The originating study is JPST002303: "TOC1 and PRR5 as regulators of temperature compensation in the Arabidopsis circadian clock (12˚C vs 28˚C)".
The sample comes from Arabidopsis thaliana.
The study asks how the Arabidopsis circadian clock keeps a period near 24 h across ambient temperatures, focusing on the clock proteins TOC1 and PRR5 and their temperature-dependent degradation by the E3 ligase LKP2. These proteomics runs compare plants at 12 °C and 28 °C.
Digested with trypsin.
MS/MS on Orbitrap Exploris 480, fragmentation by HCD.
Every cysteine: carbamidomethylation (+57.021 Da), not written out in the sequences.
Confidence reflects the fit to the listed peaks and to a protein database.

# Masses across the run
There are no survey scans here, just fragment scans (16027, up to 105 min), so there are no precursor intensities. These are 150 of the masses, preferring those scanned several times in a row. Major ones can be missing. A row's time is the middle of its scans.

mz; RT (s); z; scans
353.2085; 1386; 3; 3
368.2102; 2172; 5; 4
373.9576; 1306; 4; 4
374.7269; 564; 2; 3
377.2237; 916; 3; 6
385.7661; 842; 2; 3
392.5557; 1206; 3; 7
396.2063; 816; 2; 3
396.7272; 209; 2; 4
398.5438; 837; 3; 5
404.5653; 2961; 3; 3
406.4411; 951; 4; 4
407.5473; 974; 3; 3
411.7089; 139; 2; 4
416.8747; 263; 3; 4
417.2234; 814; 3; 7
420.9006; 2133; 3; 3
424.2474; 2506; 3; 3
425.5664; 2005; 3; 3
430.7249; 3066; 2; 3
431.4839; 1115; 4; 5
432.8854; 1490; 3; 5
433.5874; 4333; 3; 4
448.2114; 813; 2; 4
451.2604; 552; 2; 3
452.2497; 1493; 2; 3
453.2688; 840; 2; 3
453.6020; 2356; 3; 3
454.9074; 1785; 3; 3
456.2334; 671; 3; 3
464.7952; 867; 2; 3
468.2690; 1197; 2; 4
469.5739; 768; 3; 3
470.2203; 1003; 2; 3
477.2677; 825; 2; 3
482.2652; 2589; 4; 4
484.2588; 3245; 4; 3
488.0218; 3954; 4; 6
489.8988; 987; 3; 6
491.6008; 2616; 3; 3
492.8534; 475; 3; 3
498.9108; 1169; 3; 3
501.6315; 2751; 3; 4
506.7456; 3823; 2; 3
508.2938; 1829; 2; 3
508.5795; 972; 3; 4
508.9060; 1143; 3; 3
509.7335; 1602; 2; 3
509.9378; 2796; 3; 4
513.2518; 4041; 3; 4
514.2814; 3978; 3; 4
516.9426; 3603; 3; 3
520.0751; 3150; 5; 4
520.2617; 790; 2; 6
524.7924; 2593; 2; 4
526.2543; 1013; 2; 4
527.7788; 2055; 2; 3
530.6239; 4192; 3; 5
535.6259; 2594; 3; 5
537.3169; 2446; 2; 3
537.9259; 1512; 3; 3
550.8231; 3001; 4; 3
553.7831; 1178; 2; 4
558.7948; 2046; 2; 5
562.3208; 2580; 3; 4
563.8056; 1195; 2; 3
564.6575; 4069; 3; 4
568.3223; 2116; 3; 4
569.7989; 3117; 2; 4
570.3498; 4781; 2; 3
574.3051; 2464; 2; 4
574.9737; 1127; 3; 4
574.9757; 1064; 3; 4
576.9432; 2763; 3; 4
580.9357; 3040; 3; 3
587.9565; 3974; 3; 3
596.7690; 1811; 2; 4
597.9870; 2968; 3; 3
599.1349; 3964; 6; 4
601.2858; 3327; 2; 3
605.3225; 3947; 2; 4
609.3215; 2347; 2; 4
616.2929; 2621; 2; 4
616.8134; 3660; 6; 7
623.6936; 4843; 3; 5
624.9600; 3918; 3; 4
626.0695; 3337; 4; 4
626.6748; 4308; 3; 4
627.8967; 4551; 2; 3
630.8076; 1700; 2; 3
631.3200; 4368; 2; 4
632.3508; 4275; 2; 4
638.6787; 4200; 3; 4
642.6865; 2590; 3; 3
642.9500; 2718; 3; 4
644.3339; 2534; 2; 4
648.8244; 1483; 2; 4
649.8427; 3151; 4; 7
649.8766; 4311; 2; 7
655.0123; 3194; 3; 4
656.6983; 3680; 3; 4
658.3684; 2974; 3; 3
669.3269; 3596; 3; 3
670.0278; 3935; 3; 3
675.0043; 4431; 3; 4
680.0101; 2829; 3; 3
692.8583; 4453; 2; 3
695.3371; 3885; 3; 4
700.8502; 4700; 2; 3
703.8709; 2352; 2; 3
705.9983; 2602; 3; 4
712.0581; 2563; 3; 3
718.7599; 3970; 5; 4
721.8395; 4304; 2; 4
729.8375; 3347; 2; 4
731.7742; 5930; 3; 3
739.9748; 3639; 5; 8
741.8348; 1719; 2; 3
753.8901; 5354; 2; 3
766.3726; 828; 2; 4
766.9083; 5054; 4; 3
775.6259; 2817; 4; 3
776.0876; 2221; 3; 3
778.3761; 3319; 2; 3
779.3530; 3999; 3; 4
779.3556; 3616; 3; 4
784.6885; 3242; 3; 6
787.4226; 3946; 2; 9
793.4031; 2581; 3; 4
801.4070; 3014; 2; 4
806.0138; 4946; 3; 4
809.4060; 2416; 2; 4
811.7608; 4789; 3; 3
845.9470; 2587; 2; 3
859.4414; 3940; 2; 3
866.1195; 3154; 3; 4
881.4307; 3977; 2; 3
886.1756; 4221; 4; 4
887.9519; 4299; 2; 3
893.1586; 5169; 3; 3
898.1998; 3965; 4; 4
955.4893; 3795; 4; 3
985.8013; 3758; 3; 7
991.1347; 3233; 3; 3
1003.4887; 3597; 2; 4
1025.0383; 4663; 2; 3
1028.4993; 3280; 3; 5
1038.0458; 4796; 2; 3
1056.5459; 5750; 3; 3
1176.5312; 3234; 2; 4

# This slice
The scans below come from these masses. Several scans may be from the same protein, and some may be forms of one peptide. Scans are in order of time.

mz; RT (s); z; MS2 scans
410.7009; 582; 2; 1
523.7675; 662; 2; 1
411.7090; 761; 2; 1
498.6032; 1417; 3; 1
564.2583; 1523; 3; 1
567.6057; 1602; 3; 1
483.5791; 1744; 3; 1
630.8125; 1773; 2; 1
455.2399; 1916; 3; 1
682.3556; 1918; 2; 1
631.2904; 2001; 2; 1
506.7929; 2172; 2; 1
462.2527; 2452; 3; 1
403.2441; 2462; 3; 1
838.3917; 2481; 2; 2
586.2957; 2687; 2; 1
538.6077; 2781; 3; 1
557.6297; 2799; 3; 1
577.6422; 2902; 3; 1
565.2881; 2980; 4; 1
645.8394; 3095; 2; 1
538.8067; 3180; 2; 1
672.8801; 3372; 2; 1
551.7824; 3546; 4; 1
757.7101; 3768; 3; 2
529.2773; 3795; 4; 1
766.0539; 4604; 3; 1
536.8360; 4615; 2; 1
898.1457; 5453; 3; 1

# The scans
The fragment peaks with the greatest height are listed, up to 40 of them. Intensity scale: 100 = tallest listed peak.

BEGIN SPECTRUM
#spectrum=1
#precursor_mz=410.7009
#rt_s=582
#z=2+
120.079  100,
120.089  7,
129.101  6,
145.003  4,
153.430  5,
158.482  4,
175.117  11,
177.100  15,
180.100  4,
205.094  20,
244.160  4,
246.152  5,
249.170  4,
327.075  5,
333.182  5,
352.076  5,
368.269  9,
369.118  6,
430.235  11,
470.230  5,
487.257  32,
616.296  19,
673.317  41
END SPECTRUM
Assigned peaks:
ion	m/z
F immonium	120.079
y7	673.317
y5	487.257
b2	205.094
y6	616.296
a2	177.100
y1	175.117
y4	430.235
y5-NH3	470.230
y2	246.152
y3	333.182
Putative IDs:
1. FGEGPSAR, probability 0.99

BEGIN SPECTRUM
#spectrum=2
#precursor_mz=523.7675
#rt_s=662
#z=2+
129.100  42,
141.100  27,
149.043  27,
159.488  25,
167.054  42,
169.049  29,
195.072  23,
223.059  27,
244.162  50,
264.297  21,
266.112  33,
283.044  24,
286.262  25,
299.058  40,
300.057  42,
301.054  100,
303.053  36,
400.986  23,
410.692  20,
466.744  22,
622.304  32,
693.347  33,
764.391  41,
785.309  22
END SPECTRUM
Assigned peaks:
ion	m/z
y2	244.162
y7	764.391
y6	693.347
b3-NH3	266.112
b7-H2O	622.304
y9++	466.744
Putative IDs:
1. NPAAASQYPK, probability 0.90

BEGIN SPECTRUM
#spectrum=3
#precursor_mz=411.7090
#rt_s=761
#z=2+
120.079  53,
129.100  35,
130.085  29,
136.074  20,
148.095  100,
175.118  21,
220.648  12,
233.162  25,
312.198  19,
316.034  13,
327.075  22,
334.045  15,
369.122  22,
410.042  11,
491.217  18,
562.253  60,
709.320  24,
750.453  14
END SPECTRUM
Assigned peaks:
ion	m/z
y5	562.253
F immonium	120.079
a2	233.162
y6	709.320
y1	175.118
y4	491.217
Putative IDs:
1. LFASNDR, probability 0.90

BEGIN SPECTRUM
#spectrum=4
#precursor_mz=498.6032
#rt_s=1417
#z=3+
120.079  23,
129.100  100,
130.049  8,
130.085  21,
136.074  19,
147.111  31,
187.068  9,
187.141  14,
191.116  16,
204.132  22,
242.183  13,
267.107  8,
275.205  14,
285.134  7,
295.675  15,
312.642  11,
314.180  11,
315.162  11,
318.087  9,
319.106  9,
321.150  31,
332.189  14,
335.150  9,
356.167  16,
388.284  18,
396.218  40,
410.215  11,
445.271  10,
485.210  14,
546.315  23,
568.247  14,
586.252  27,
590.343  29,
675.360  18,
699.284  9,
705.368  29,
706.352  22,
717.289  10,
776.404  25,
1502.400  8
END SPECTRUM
Assigned peaks:
ion	m/z
y1-H2O	129.100
y1	147.111
y5	546.315
y2	204.132
y1-NH3	130.085
Y immonium	136.074
y6	675.360
y3	332.189
y3-NH3	315.162
y3-H2O	314.180
b6++	410.215
y4	445.271
Putative IDs:
1. YRKEELETLQGK, probability 0.99

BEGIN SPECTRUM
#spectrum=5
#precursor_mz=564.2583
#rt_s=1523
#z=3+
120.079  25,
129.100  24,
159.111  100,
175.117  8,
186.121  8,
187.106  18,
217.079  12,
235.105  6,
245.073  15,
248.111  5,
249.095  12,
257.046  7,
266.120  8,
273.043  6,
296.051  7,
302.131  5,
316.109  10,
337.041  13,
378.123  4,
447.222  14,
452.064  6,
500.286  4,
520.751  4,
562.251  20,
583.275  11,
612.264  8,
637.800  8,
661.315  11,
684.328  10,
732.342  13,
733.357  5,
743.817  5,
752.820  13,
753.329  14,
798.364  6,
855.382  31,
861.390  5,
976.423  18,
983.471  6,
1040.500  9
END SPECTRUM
Assigned peaks:
ion	m/z
a2	159.111
y8	855.382
F immonium	120.079
b2	187.106
y14++	752.820
y5	583.275
y6	684.328
y10	1040.500
int. GK	186.121
y1	175.117
y12++	637.800
y9	983.471
y7	798.364
int. FS	235.105
y14-H2O++	743.817
b3	302.131
int. DDF	378.123
y10++	520.751
Putative IDs:
1. SVDDFSGKGNTGSYTR, probability 0.99

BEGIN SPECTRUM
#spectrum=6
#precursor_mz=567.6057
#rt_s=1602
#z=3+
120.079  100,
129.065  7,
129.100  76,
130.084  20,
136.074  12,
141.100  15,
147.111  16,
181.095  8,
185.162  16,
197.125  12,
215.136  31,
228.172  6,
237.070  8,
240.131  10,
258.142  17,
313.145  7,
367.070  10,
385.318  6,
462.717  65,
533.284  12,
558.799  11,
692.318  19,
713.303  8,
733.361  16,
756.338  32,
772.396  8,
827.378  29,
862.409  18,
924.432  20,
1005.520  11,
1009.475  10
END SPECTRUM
Assigned peaks:
ion	m/z
F immonium	120.079
y1-H2O	129.100
y1-NH3	130.084
b6	692.318
y7	862.409
y2-H2O	258.142
y1	147.111
y6	733.361
y4	533.284
y8	1009.475
Putative IDs:
1. KTEGEFFEAEKEEK, probability 0.90

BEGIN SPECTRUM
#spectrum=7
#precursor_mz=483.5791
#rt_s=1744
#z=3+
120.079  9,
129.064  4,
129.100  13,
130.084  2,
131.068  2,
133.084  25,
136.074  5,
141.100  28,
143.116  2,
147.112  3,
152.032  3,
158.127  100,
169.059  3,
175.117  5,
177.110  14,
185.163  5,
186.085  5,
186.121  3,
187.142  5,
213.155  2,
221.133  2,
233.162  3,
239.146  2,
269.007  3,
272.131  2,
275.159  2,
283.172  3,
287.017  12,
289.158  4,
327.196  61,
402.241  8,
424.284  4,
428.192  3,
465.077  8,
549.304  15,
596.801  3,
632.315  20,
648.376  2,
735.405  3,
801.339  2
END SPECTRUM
Assigned peaks:
ion	m/z
y11++	632.315
y4	549.304
F immonium	120.079
y3	402.241
y1	175.117
b2	186.085
y2	289.158
b2-NH3	169.059
y10++	596.801
y6	735.405
b8	801.339
y2-NH3	272.131
y4++	275.159
y5	648.376
Putative IDs:
1. GQAGREDSVFLNR, probability 0.99

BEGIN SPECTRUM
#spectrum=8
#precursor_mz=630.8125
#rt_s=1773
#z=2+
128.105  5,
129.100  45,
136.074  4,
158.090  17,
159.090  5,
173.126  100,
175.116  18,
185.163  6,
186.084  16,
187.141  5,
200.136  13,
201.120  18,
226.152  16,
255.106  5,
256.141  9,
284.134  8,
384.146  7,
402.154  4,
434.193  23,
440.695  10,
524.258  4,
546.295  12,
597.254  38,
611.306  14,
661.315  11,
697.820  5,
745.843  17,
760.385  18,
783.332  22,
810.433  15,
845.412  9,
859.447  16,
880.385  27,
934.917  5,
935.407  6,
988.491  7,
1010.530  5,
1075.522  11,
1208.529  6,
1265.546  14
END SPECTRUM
Assigned peaks:
ion	m/z
y1	175.116
y7	760.385
a2	158.090
y8	859.447
b2	186.084
y5	546.295
y6	661.315
y10	1075.522
y9	988.491
b4-H2O	384.146
b3-H2O	255.106
b4	402.154
Putative IDs:
1. NASEVVDSAVNR, probability 0.99
Likely interfering peptide: TVAKPKGPSGSPWYGSDR (3+, m/z 630.65): b2 201.120, y4 434.193, y5 597.254, y6 783.332, y7 880.385

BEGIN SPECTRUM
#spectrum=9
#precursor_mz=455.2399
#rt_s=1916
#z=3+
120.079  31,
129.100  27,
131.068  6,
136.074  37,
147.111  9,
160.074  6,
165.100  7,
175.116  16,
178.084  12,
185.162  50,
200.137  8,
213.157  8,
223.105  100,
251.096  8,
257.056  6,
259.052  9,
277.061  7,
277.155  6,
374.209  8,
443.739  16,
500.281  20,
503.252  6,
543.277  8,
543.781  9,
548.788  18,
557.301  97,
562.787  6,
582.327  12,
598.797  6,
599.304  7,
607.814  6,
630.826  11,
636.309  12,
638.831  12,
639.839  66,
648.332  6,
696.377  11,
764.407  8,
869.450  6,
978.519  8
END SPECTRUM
Assigned peaks:
ion	m/z
a2	223.105
y9++	557.301
Y immonium	136.074
y8++	500.281
y9-NH3++	548.788
y1	175.116
y7++	443.739
y10++	638.831
y3	374.209
b2	251.096
y5-NH3	599.304
y7-NH3	869.450
y4	503.252
Putative IDs:
1. SYNLNRLEAQR, probability 0.99

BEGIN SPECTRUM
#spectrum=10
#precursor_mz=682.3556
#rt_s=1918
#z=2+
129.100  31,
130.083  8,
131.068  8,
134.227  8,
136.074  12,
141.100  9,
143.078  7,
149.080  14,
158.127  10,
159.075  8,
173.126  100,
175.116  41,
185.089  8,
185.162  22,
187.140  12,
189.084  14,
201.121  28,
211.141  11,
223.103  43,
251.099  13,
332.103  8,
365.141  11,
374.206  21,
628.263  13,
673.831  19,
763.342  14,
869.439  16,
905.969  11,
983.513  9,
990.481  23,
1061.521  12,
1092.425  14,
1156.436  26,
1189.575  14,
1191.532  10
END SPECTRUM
Same neutral mass as scan 9, in a different charge state and at about the same time. Shared peaks include that scan's b2, y1 and y3.
Assigned peaks:
ion	m/z
a2	223.103
y1	175.116
b8	990.481
y3	374.206
parent-NH3++	673.831
y7-NH3	869.439
b10	1189.575
b2	251.099
Y immonium	136.074
b9	1061.521
b3	365.141
Putative IDs:
1. SYNLNRLEAQR, probability 0.99

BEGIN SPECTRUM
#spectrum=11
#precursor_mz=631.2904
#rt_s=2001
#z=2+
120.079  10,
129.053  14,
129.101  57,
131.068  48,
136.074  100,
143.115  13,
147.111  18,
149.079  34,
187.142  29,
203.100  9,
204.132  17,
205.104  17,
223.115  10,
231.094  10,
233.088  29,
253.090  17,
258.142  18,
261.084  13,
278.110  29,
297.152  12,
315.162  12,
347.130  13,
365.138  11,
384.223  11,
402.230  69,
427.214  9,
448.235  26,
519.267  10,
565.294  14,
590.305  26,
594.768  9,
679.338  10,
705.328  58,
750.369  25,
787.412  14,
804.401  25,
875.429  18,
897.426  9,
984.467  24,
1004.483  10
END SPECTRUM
Assigned peaks:
ion	m/z
Y immonium	136.074
y4	402.230
y1-H2O	129.101
b2	278.110
y7	750.369
y9	984.467
y1	147.111
y2	204.132
y5	565.294
b3-H2O	347.130
b2-NH3	261.084
y4-H2O	384.223
b3	365.138
F immonium	120.079
y6	679.338
Putative IDs:
1. YNSFANYPTGK, probability 0.90

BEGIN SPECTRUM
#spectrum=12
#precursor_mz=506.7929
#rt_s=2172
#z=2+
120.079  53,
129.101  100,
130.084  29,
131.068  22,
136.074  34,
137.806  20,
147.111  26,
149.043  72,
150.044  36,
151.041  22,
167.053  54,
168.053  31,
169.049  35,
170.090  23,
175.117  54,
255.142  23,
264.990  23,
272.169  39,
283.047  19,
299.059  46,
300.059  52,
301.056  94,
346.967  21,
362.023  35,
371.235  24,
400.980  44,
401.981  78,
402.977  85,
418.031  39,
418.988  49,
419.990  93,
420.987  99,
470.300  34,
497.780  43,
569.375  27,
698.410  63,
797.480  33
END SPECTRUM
Assigned peaks:
ion	m/z
y6	698.410
y1	175.117
parent-H2O++	497.780
y2	272.169
y4	470.300
y7	797.480
y5	569.375
y3	371.235
y2-NH3	255.142
Putative IDs:
1. QSVEVVVPR, probability 0.99

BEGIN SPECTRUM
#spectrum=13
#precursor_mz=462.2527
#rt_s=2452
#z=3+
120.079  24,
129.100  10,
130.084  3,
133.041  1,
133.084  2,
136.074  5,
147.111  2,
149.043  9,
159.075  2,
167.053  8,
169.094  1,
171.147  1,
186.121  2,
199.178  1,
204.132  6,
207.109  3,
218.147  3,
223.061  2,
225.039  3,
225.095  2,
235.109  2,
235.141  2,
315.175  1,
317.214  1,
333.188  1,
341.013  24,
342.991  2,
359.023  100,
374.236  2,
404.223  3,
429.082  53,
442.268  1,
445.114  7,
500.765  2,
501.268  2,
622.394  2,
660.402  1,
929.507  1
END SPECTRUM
Assigned peaks:
ion	m/z
F immonium	120.079
y1-NH3	130.084
y1	147.111
y8++ isotope	501.268
a2	159.075
y8++	500.765
y5	622.394
y7	929.507
Putative IDs:
1. ADVVACFPHLKK, probability 0.55

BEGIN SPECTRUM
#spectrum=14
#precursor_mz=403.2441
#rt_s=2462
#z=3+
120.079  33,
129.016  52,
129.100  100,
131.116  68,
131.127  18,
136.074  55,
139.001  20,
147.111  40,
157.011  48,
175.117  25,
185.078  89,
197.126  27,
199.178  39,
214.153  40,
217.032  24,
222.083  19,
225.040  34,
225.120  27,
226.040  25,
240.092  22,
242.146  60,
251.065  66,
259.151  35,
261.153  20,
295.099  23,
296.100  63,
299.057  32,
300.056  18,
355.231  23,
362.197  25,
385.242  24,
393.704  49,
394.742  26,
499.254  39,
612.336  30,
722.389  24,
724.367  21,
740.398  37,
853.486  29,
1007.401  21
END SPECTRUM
Assigned peaks:
ion	m/z
y1-H2O	129.100
b2	242.146
a2	214.153
y1	147.111
y4	499.254
y6	740.398
y5	612.336
y7	853.486
b2-NH3	225.120
y3	362.197
y6-H2O	722.389
b3	355.231
y2	261.153
Putative IDs:
1. LQILQIHTNK, probability 0.99

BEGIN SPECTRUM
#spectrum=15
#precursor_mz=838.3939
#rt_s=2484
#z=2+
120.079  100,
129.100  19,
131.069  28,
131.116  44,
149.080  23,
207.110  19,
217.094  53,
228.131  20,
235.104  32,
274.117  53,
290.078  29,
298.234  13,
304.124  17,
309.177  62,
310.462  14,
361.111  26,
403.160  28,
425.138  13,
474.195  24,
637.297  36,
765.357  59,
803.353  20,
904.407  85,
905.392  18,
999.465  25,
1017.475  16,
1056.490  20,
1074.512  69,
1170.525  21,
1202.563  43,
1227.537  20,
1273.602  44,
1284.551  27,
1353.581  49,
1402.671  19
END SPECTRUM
Assigned peaks:
ion	m/z
y8	904.407
y10	1074.512
b2	274.117
y12	1273.602
y11	1202.563
y12++	637.297
b3	403.160
int. CEA	361.111
y9-H2O	999.465
b4	474.195
y7	803.353
y10-H2O	1056.490
y9	1017.475
Putative IDs:
1. LCEAQGITYTYGSGR, probability 0.90

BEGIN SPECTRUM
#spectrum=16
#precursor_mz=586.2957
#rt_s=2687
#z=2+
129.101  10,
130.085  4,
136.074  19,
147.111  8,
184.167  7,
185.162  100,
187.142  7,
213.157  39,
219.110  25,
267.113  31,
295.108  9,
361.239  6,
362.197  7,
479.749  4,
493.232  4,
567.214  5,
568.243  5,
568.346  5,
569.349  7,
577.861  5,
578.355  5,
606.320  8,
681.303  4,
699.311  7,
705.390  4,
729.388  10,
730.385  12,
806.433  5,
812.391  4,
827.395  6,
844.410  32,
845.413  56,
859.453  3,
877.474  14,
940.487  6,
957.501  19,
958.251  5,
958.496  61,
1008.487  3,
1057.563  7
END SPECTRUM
Assigned peaks:
ion	m/z
a2	267.113
Y immonium	136.074
y9	877.474
y1-H2O	129.101
b2	295.108
y6	606.320
y1	147.111
y4	362.197
y8	806.433
y1-NH3	130.085
y7	705.390
y9-H2O	859.453
Putative IDs:
1. YMATVIMGSAK, probability 0.99

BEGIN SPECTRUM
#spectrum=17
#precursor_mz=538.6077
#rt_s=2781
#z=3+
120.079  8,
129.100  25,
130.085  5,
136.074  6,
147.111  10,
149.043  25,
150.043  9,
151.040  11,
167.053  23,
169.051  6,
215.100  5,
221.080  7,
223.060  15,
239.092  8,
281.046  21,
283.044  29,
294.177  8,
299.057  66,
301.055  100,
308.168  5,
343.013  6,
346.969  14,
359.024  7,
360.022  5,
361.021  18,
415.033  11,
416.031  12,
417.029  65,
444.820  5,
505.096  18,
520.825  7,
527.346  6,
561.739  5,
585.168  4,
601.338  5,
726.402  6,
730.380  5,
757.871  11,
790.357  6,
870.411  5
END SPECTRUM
Assigned peaks:
ion	m/z
y1-H2O	129.100
y12++	757.871
y1	147.111
F immonium	120.079
y2	294.177
y1-NH3	130.085
y5	601.338
y6	730.380
b2	215.100
Putative IDs:
1. VDWRETPEAHVFK, probability 0.90

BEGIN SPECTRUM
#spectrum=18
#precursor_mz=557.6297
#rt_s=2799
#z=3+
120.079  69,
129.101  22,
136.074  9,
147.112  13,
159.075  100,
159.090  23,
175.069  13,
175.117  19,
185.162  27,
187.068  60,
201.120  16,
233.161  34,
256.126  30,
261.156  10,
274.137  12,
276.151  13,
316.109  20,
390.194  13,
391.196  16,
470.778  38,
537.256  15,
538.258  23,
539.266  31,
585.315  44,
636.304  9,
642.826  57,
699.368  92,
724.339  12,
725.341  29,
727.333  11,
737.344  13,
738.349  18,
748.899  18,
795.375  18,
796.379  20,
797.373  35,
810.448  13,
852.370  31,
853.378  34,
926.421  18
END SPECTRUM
Assigned peaks:
ion	m/z
y13++	699.368
y12++	642.826
y11++	585.315
y9++	470.778
b3-H2O	256.126
y1	175.117
y14++	748.899
y8-NH3	810.448
b2	175.069
b3	274.137
Putative IDs:
1. SSVLDNDIGSVGPVRR, probability 0.90

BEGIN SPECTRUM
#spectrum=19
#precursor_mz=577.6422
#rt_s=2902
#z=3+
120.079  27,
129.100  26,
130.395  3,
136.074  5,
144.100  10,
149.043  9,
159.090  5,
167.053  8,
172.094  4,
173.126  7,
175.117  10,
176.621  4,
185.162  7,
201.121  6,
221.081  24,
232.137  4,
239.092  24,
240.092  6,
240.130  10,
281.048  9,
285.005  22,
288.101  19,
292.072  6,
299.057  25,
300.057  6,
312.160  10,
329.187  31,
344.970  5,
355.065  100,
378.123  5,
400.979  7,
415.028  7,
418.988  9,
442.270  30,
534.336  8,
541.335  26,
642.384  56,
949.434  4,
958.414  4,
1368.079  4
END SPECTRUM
Assigned peaks:
ion	m/z
y6	642.384
y3	329.187
y4	442.270
y5	541.335
b2-H2O	240.130
y3-NH3	312.160
y1	175.117
b9-H2O	958.414
y2	232.137
Putative IDs:
1. EKLEASGCTLTVLPGR, probability 0.90

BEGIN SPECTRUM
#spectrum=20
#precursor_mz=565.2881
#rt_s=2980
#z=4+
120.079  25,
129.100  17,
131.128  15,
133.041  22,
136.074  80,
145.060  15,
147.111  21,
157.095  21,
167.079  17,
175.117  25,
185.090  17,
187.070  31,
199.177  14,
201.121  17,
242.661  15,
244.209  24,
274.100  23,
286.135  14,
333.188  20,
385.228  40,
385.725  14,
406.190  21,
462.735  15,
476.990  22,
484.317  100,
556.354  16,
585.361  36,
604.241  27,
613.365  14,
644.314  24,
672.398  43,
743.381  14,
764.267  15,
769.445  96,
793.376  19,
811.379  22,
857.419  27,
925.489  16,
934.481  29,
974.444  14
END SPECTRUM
Assigned peaks:
ion	m/z
y4	484.317
y7	769.445
Y immonium	136.074
y6	672.398
y7++	385.228
y5	585.361
int. GE	187.070
y17-H2O++	934.481
y1	175.117
int. ESG	274.100
b7	811.379
b7++	406.190
int. PS-CO	157.095
b7-H2O	793.376
int. PS	185.090
int. PS-H2O	167.079
b8++	462.735
int. SG	145.060
y4++	242.661
int. PST	286.135
Putative IDs:
1. DKEHSTIIYESGEPSTPLVR, probability 0.90

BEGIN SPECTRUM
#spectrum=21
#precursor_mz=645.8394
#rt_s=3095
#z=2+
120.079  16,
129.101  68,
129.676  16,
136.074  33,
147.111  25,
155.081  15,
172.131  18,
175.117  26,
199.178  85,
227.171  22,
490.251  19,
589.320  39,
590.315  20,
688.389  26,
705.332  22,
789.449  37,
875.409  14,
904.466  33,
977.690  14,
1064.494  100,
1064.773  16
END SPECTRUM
Assigned peaks:
ion	m/z
y9	1064.494
a2	199.178
y5	589.320
y7	789.449
y8	904.466
y1	175.117
y6	688.389
b2	227.171
y4	490.251
Putative IDs:
1. LLCDTVVESVR, probability 0.99

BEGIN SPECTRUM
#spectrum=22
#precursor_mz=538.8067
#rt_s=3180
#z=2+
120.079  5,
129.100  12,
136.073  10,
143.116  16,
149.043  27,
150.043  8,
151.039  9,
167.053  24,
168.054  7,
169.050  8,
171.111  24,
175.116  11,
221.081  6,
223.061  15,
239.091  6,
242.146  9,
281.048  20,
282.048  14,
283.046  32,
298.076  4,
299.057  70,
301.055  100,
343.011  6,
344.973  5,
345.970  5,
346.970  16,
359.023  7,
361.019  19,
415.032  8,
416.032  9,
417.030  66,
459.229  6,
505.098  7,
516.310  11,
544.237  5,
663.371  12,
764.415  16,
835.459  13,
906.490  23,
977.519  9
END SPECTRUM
Assigned peaks:
ion	m/z
b2	171.111
y8	906.490
a2	143.116
y6	764.415
y7	835.459
y5	663.371
y1	175.116
y4	516.310
b3	242.146
y9	977.519
F immonium	120.079
Putative IDs:
1. VAAATFIIDR, probability 0.99

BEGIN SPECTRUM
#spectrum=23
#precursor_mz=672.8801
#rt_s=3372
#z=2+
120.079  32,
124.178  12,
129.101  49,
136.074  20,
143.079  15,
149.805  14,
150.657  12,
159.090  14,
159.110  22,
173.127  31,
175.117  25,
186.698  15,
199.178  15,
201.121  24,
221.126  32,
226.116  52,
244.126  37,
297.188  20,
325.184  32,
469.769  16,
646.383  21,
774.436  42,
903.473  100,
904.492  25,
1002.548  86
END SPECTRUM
Assigned peaks:
ion	m/z
y8	903.473
y9	1002.548
b3-H2O	226.116
y7	774.436
b3	244.126
b4-H2O	325.184
int. TV-CO	173.127
y1	175.117
int. TV	201.121
y6	646.383
b2	143.079
Putative IDs:
1. AATVVEQTIGSIR, probability 0.99

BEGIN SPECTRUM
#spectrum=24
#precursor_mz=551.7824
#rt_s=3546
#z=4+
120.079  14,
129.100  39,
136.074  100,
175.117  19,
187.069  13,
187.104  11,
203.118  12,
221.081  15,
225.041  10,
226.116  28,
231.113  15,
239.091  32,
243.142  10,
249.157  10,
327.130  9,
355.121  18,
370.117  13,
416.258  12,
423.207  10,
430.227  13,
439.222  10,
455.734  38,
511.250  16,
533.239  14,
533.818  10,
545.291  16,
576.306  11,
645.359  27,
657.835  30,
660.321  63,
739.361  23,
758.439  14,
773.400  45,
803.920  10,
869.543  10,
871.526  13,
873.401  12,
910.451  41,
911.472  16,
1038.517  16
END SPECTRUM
Assigned peaks:
ion	m/z
Y immonium	136.074
y5	660.321
y6	773.400
y7	910.451
y7++	455.734
y10++	657.835
y11++	739.361
y1	175.117
b4-NH3	355.121
y8-NH3++	511.250
y8	1038.517
y4	545.291
int. GE	187.069
b8-NH3	873.401
y3	416.258
y9++	576.306
int. NK	243.142
int. YY	327.130
Putative IDs:
1. QGEGLNKYYLQHLDELQR, probability 0.99

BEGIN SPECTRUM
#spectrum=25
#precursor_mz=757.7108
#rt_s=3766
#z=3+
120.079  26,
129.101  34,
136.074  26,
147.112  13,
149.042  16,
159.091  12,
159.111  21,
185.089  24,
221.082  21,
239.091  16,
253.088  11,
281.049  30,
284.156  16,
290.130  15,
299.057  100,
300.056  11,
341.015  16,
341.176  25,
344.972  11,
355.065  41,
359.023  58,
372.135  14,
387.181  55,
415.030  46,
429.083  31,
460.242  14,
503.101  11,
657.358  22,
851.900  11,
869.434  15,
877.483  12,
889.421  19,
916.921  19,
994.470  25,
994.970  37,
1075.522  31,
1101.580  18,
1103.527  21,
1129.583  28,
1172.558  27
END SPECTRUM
Assigned peaks:
ion	m/z
y18++ isotope	994.970
y1-H2O	129.101
y18++	994.470
b4	341.176
b2	185.089
b3	284.156
y1	147.112
y15++	851.900
Putative IDs:
1. (ac)-AAVGVEARPPVTAMEETCNVK, probability 0.90

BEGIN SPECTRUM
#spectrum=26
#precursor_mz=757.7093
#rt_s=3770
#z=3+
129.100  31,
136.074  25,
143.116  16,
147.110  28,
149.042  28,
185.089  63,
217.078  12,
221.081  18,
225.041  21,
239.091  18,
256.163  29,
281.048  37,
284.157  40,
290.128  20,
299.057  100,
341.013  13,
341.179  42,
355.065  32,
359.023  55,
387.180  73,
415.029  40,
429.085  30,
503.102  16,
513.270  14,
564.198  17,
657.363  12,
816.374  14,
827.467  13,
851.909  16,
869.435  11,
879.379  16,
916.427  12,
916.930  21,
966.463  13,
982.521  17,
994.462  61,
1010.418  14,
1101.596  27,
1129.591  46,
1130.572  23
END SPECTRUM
Same precursor as scan 25 and at about the same time. Recurring here: scan 25's b2, b3, b4, y1 and y15++.
Assigned peaks:
ion	m/z
b2	185.089
b4	341.179
b3	284.157
y1-H2O	129.100
a3	256.163
y1	147.110
y16++ isotope	916.930
y15++	851.909
y7	879.379
y8	1010.418
y16++	916.427
Putative IDs:
1. (ac)-AAVGVEARPPVTAMEETCNVK, probability 0.90

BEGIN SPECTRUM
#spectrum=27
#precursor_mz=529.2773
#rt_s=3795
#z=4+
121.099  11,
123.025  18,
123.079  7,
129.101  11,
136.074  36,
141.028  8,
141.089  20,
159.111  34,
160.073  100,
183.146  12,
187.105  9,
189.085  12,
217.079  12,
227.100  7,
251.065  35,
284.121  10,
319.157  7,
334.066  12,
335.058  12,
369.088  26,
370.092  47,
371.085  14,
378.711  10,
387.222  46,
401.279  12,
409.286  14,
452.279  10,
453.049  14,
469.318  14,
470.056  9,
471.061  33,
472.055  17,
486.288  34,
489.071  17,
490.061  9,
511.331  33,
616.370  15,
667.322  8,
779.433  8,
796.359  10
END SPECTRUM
Assigned peaks:
ion	m/z
Y immonium	136.074
y5	616.370
y3	401.279
y6	779.433
Putative IDs:
1. GSHTELLKDPEGAYSQLIR, probability 0.60

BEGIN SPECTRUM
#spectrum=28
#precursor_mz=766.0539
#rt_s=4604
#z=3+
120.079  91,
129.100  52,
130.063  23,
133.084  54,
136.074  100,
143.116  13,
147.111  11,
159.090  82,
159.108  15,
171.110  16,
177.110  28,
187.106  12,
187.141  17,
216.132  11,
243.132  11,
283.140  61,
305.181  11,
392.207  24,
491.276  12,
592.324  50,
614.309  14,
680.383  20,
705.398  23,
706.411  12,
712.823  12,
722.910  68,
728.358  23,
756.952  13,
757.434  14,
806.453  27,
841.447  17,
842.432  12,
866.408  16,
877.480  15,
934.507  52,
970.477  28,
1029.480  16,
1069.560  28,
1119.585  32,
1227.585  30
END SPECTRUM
Assigned peaks:
ion	m/z
Y immonium	136.074
F immonium	120.079
b3-H2O++	133.084
y1-H2O	129.100
y10	1227.585
b9	970.477
b10	1069.560
b7	728.358
b8	841.447
y8	1029.480
y7	866.408
y10++	614.309
y1	147.111
Putative IDs:
1. KGPAPYNLEVPTYSFLEENK, probability 0.90

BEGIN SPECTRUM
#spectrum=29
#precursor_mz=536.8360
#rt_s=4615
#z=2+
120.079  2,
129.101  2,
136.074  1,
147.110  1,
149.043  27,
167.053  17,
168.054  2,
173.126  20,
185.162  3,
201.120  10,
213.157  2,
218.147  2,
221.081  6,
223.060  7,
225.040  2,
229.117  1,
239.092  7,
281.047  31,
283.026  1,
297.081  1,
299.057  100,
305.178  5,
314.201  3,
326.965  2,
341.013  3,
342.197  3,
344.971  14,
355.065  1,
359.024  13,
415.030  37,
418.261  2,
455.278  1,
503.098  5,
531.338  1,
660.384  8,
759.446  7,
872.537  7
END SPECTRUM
Assigned peaks:
ion	m/z
a2	173.126
b2	201.120
y6	660.384
y7	759.446
y8	872.537
y3	305.178
b3	314.201
y4	418.261
y1-H2O	129.101
y2	218.147
y1	147.110
y5	531.338
Putative IDs:
1. SLLVELISAK, probability 0.99

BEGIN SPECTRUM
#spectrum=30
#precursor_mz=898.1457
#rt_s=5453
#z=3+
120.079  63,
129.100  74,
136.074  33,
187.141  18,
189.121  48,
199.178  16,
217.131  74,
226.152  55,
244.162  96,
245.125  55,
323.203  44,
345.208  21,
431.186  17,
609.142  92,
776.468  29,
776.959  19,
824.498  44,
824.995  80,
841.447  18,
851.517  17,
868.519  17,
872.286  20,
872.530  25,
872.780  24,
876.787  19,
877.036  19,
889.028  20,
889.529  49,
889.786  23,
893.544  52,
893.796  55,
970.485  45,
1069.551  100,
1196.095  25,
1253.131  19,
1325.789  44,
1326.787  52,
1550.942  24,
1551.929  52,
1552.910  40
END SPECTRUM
Compared with scan 28, the neutral mass is about 396.28 Da heavier. Recurring here: scan 28's b8, b9 and b10.
Assigned peaks:
ion	m/z
b10	1069.551
b5-H2O++	217.131
F immonium	120.079
y2	189.121
b9	970.485
Y immonium	136.074
b21++	1196.095
b8	841.447
Putative IDs:
1. KGPAPYNLEVPTYSFLEENKLLIG, probability 0.60

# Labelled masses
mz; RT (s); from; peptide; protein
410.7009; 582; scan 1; FGEGPSAR; TOR1
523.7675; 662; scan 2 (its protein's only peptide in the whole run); NPAAASQYPK; MPK16 (rests on one peptide)
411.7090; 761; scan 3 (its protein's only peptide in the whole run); LFASNDR; CTEXP (rests on one peptide)
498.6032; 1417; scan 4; YRKEELETLQGK; LOX2
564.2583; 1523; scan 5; SVDDFSGKGNTGSYTR; hypothetical protein (A0A7G2F6T4)
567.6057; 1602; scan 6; KTEGEFFEAEKEEK; RPL6A (or a close relative)
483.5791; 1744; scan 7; GQAGREDSVFLNR; NUP1
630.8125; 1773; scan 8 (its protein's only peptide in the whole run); NASEVVDSAVNR; hypothetical protein (A0A7G2ESL0) (rests on one peptide)
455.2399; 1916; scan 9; SYNLNRLEAQR; RPT6B
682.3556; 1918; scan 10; SYNLNRLEAQR; RPT6B
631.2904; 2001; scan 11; YNSFANYPTGK; TOR1
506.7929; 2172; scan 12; QSVEVVVPR; TOR1
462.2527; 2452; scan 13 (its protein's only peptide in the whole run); ADVVACFPHLKK (uncertain); At2g23090, if the peptide is right (rests on one peptide)
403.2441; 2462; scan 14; LQILQIHTNK; NSF
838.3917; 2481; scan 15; LCEAQGITYTYGSGR; NRS/ER
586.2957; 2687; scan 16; YMATVIMGSAK; LWD2
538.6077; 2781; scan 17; VDWRETPEAHVFK; HSP17.6B (or a close relative)
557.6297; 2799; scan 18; SSVLDNDIGSVGPVRR; NUP1
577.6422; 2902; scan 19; EKLEASGCTLTVLPGR; RPL15
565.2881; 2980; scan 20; DKEHSTIIYESGEPSTPLVR; LWD2
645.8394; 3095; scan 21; LLCDTVVESVR; PHYB (or a close relative)
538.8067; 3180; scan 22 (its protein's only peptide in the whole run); VAAATFIIDR; RAF1.2 (rests on one peptide)
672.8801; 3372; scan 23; AATVVEQTIGSIR; ABCB4 (or a close relative)
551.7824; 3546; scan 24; QGEGLNKYYLQHLDELQR; RPT6B
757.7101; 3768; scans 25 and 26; (ac)-AAVGVEARPPVTAMEETCNVK; RPT6B
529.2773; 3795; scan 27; GSHTELLKDPEGAYSQLIR (uncertain); ABCB4, if the peptide is right
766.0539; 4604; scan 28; KGPAPYNLEVPTYSFLEENK; UCR1-1 (or a close relative)
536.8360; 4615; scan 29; SLLVELISAK; LOX2
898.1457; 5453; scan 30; KGPAPYNLEVPTYSFLEENKLLIG (uncertain); UCR1-1 (or a close relative), if the peptide is right

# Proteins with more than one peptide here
- Scans 1, 11 and 12: 3 peptides of Microtubule-associated protein TORTIFOLIA1 (TOR1, Q9T041). These scans cover residues 413-421, 577-587 and 663-670 of its 864 residues.
- Scans 4 and 29: 2 peptides of Lipoxygenase 2, chloroplastic (LOX2, P38418). These scans cover residues 105-114 and 215-226 of its 896 residues.
- Scans 7 and 18: 2 peptides of Nuclear pore complex protein NUP1 (NUP1, Q9CAF4). These scans cover residues 254-266 and 351-366 of its 1309 residues.
- Scans 9, 10, 24, 25 and 26: 3 peptides of 26S proteasome regulatory subunit 8 homolog B (RPT6B, Q94BQ2). These scans cover residues 2-22, 28-45 and 51-61 of its 419 residues.
- Scans 16 and 20: 2 peptides of WD repeat-containing protein LWD2 (LWD2, Q38960). These scans cover residues 208-227 and 237-247 of its 346 residues.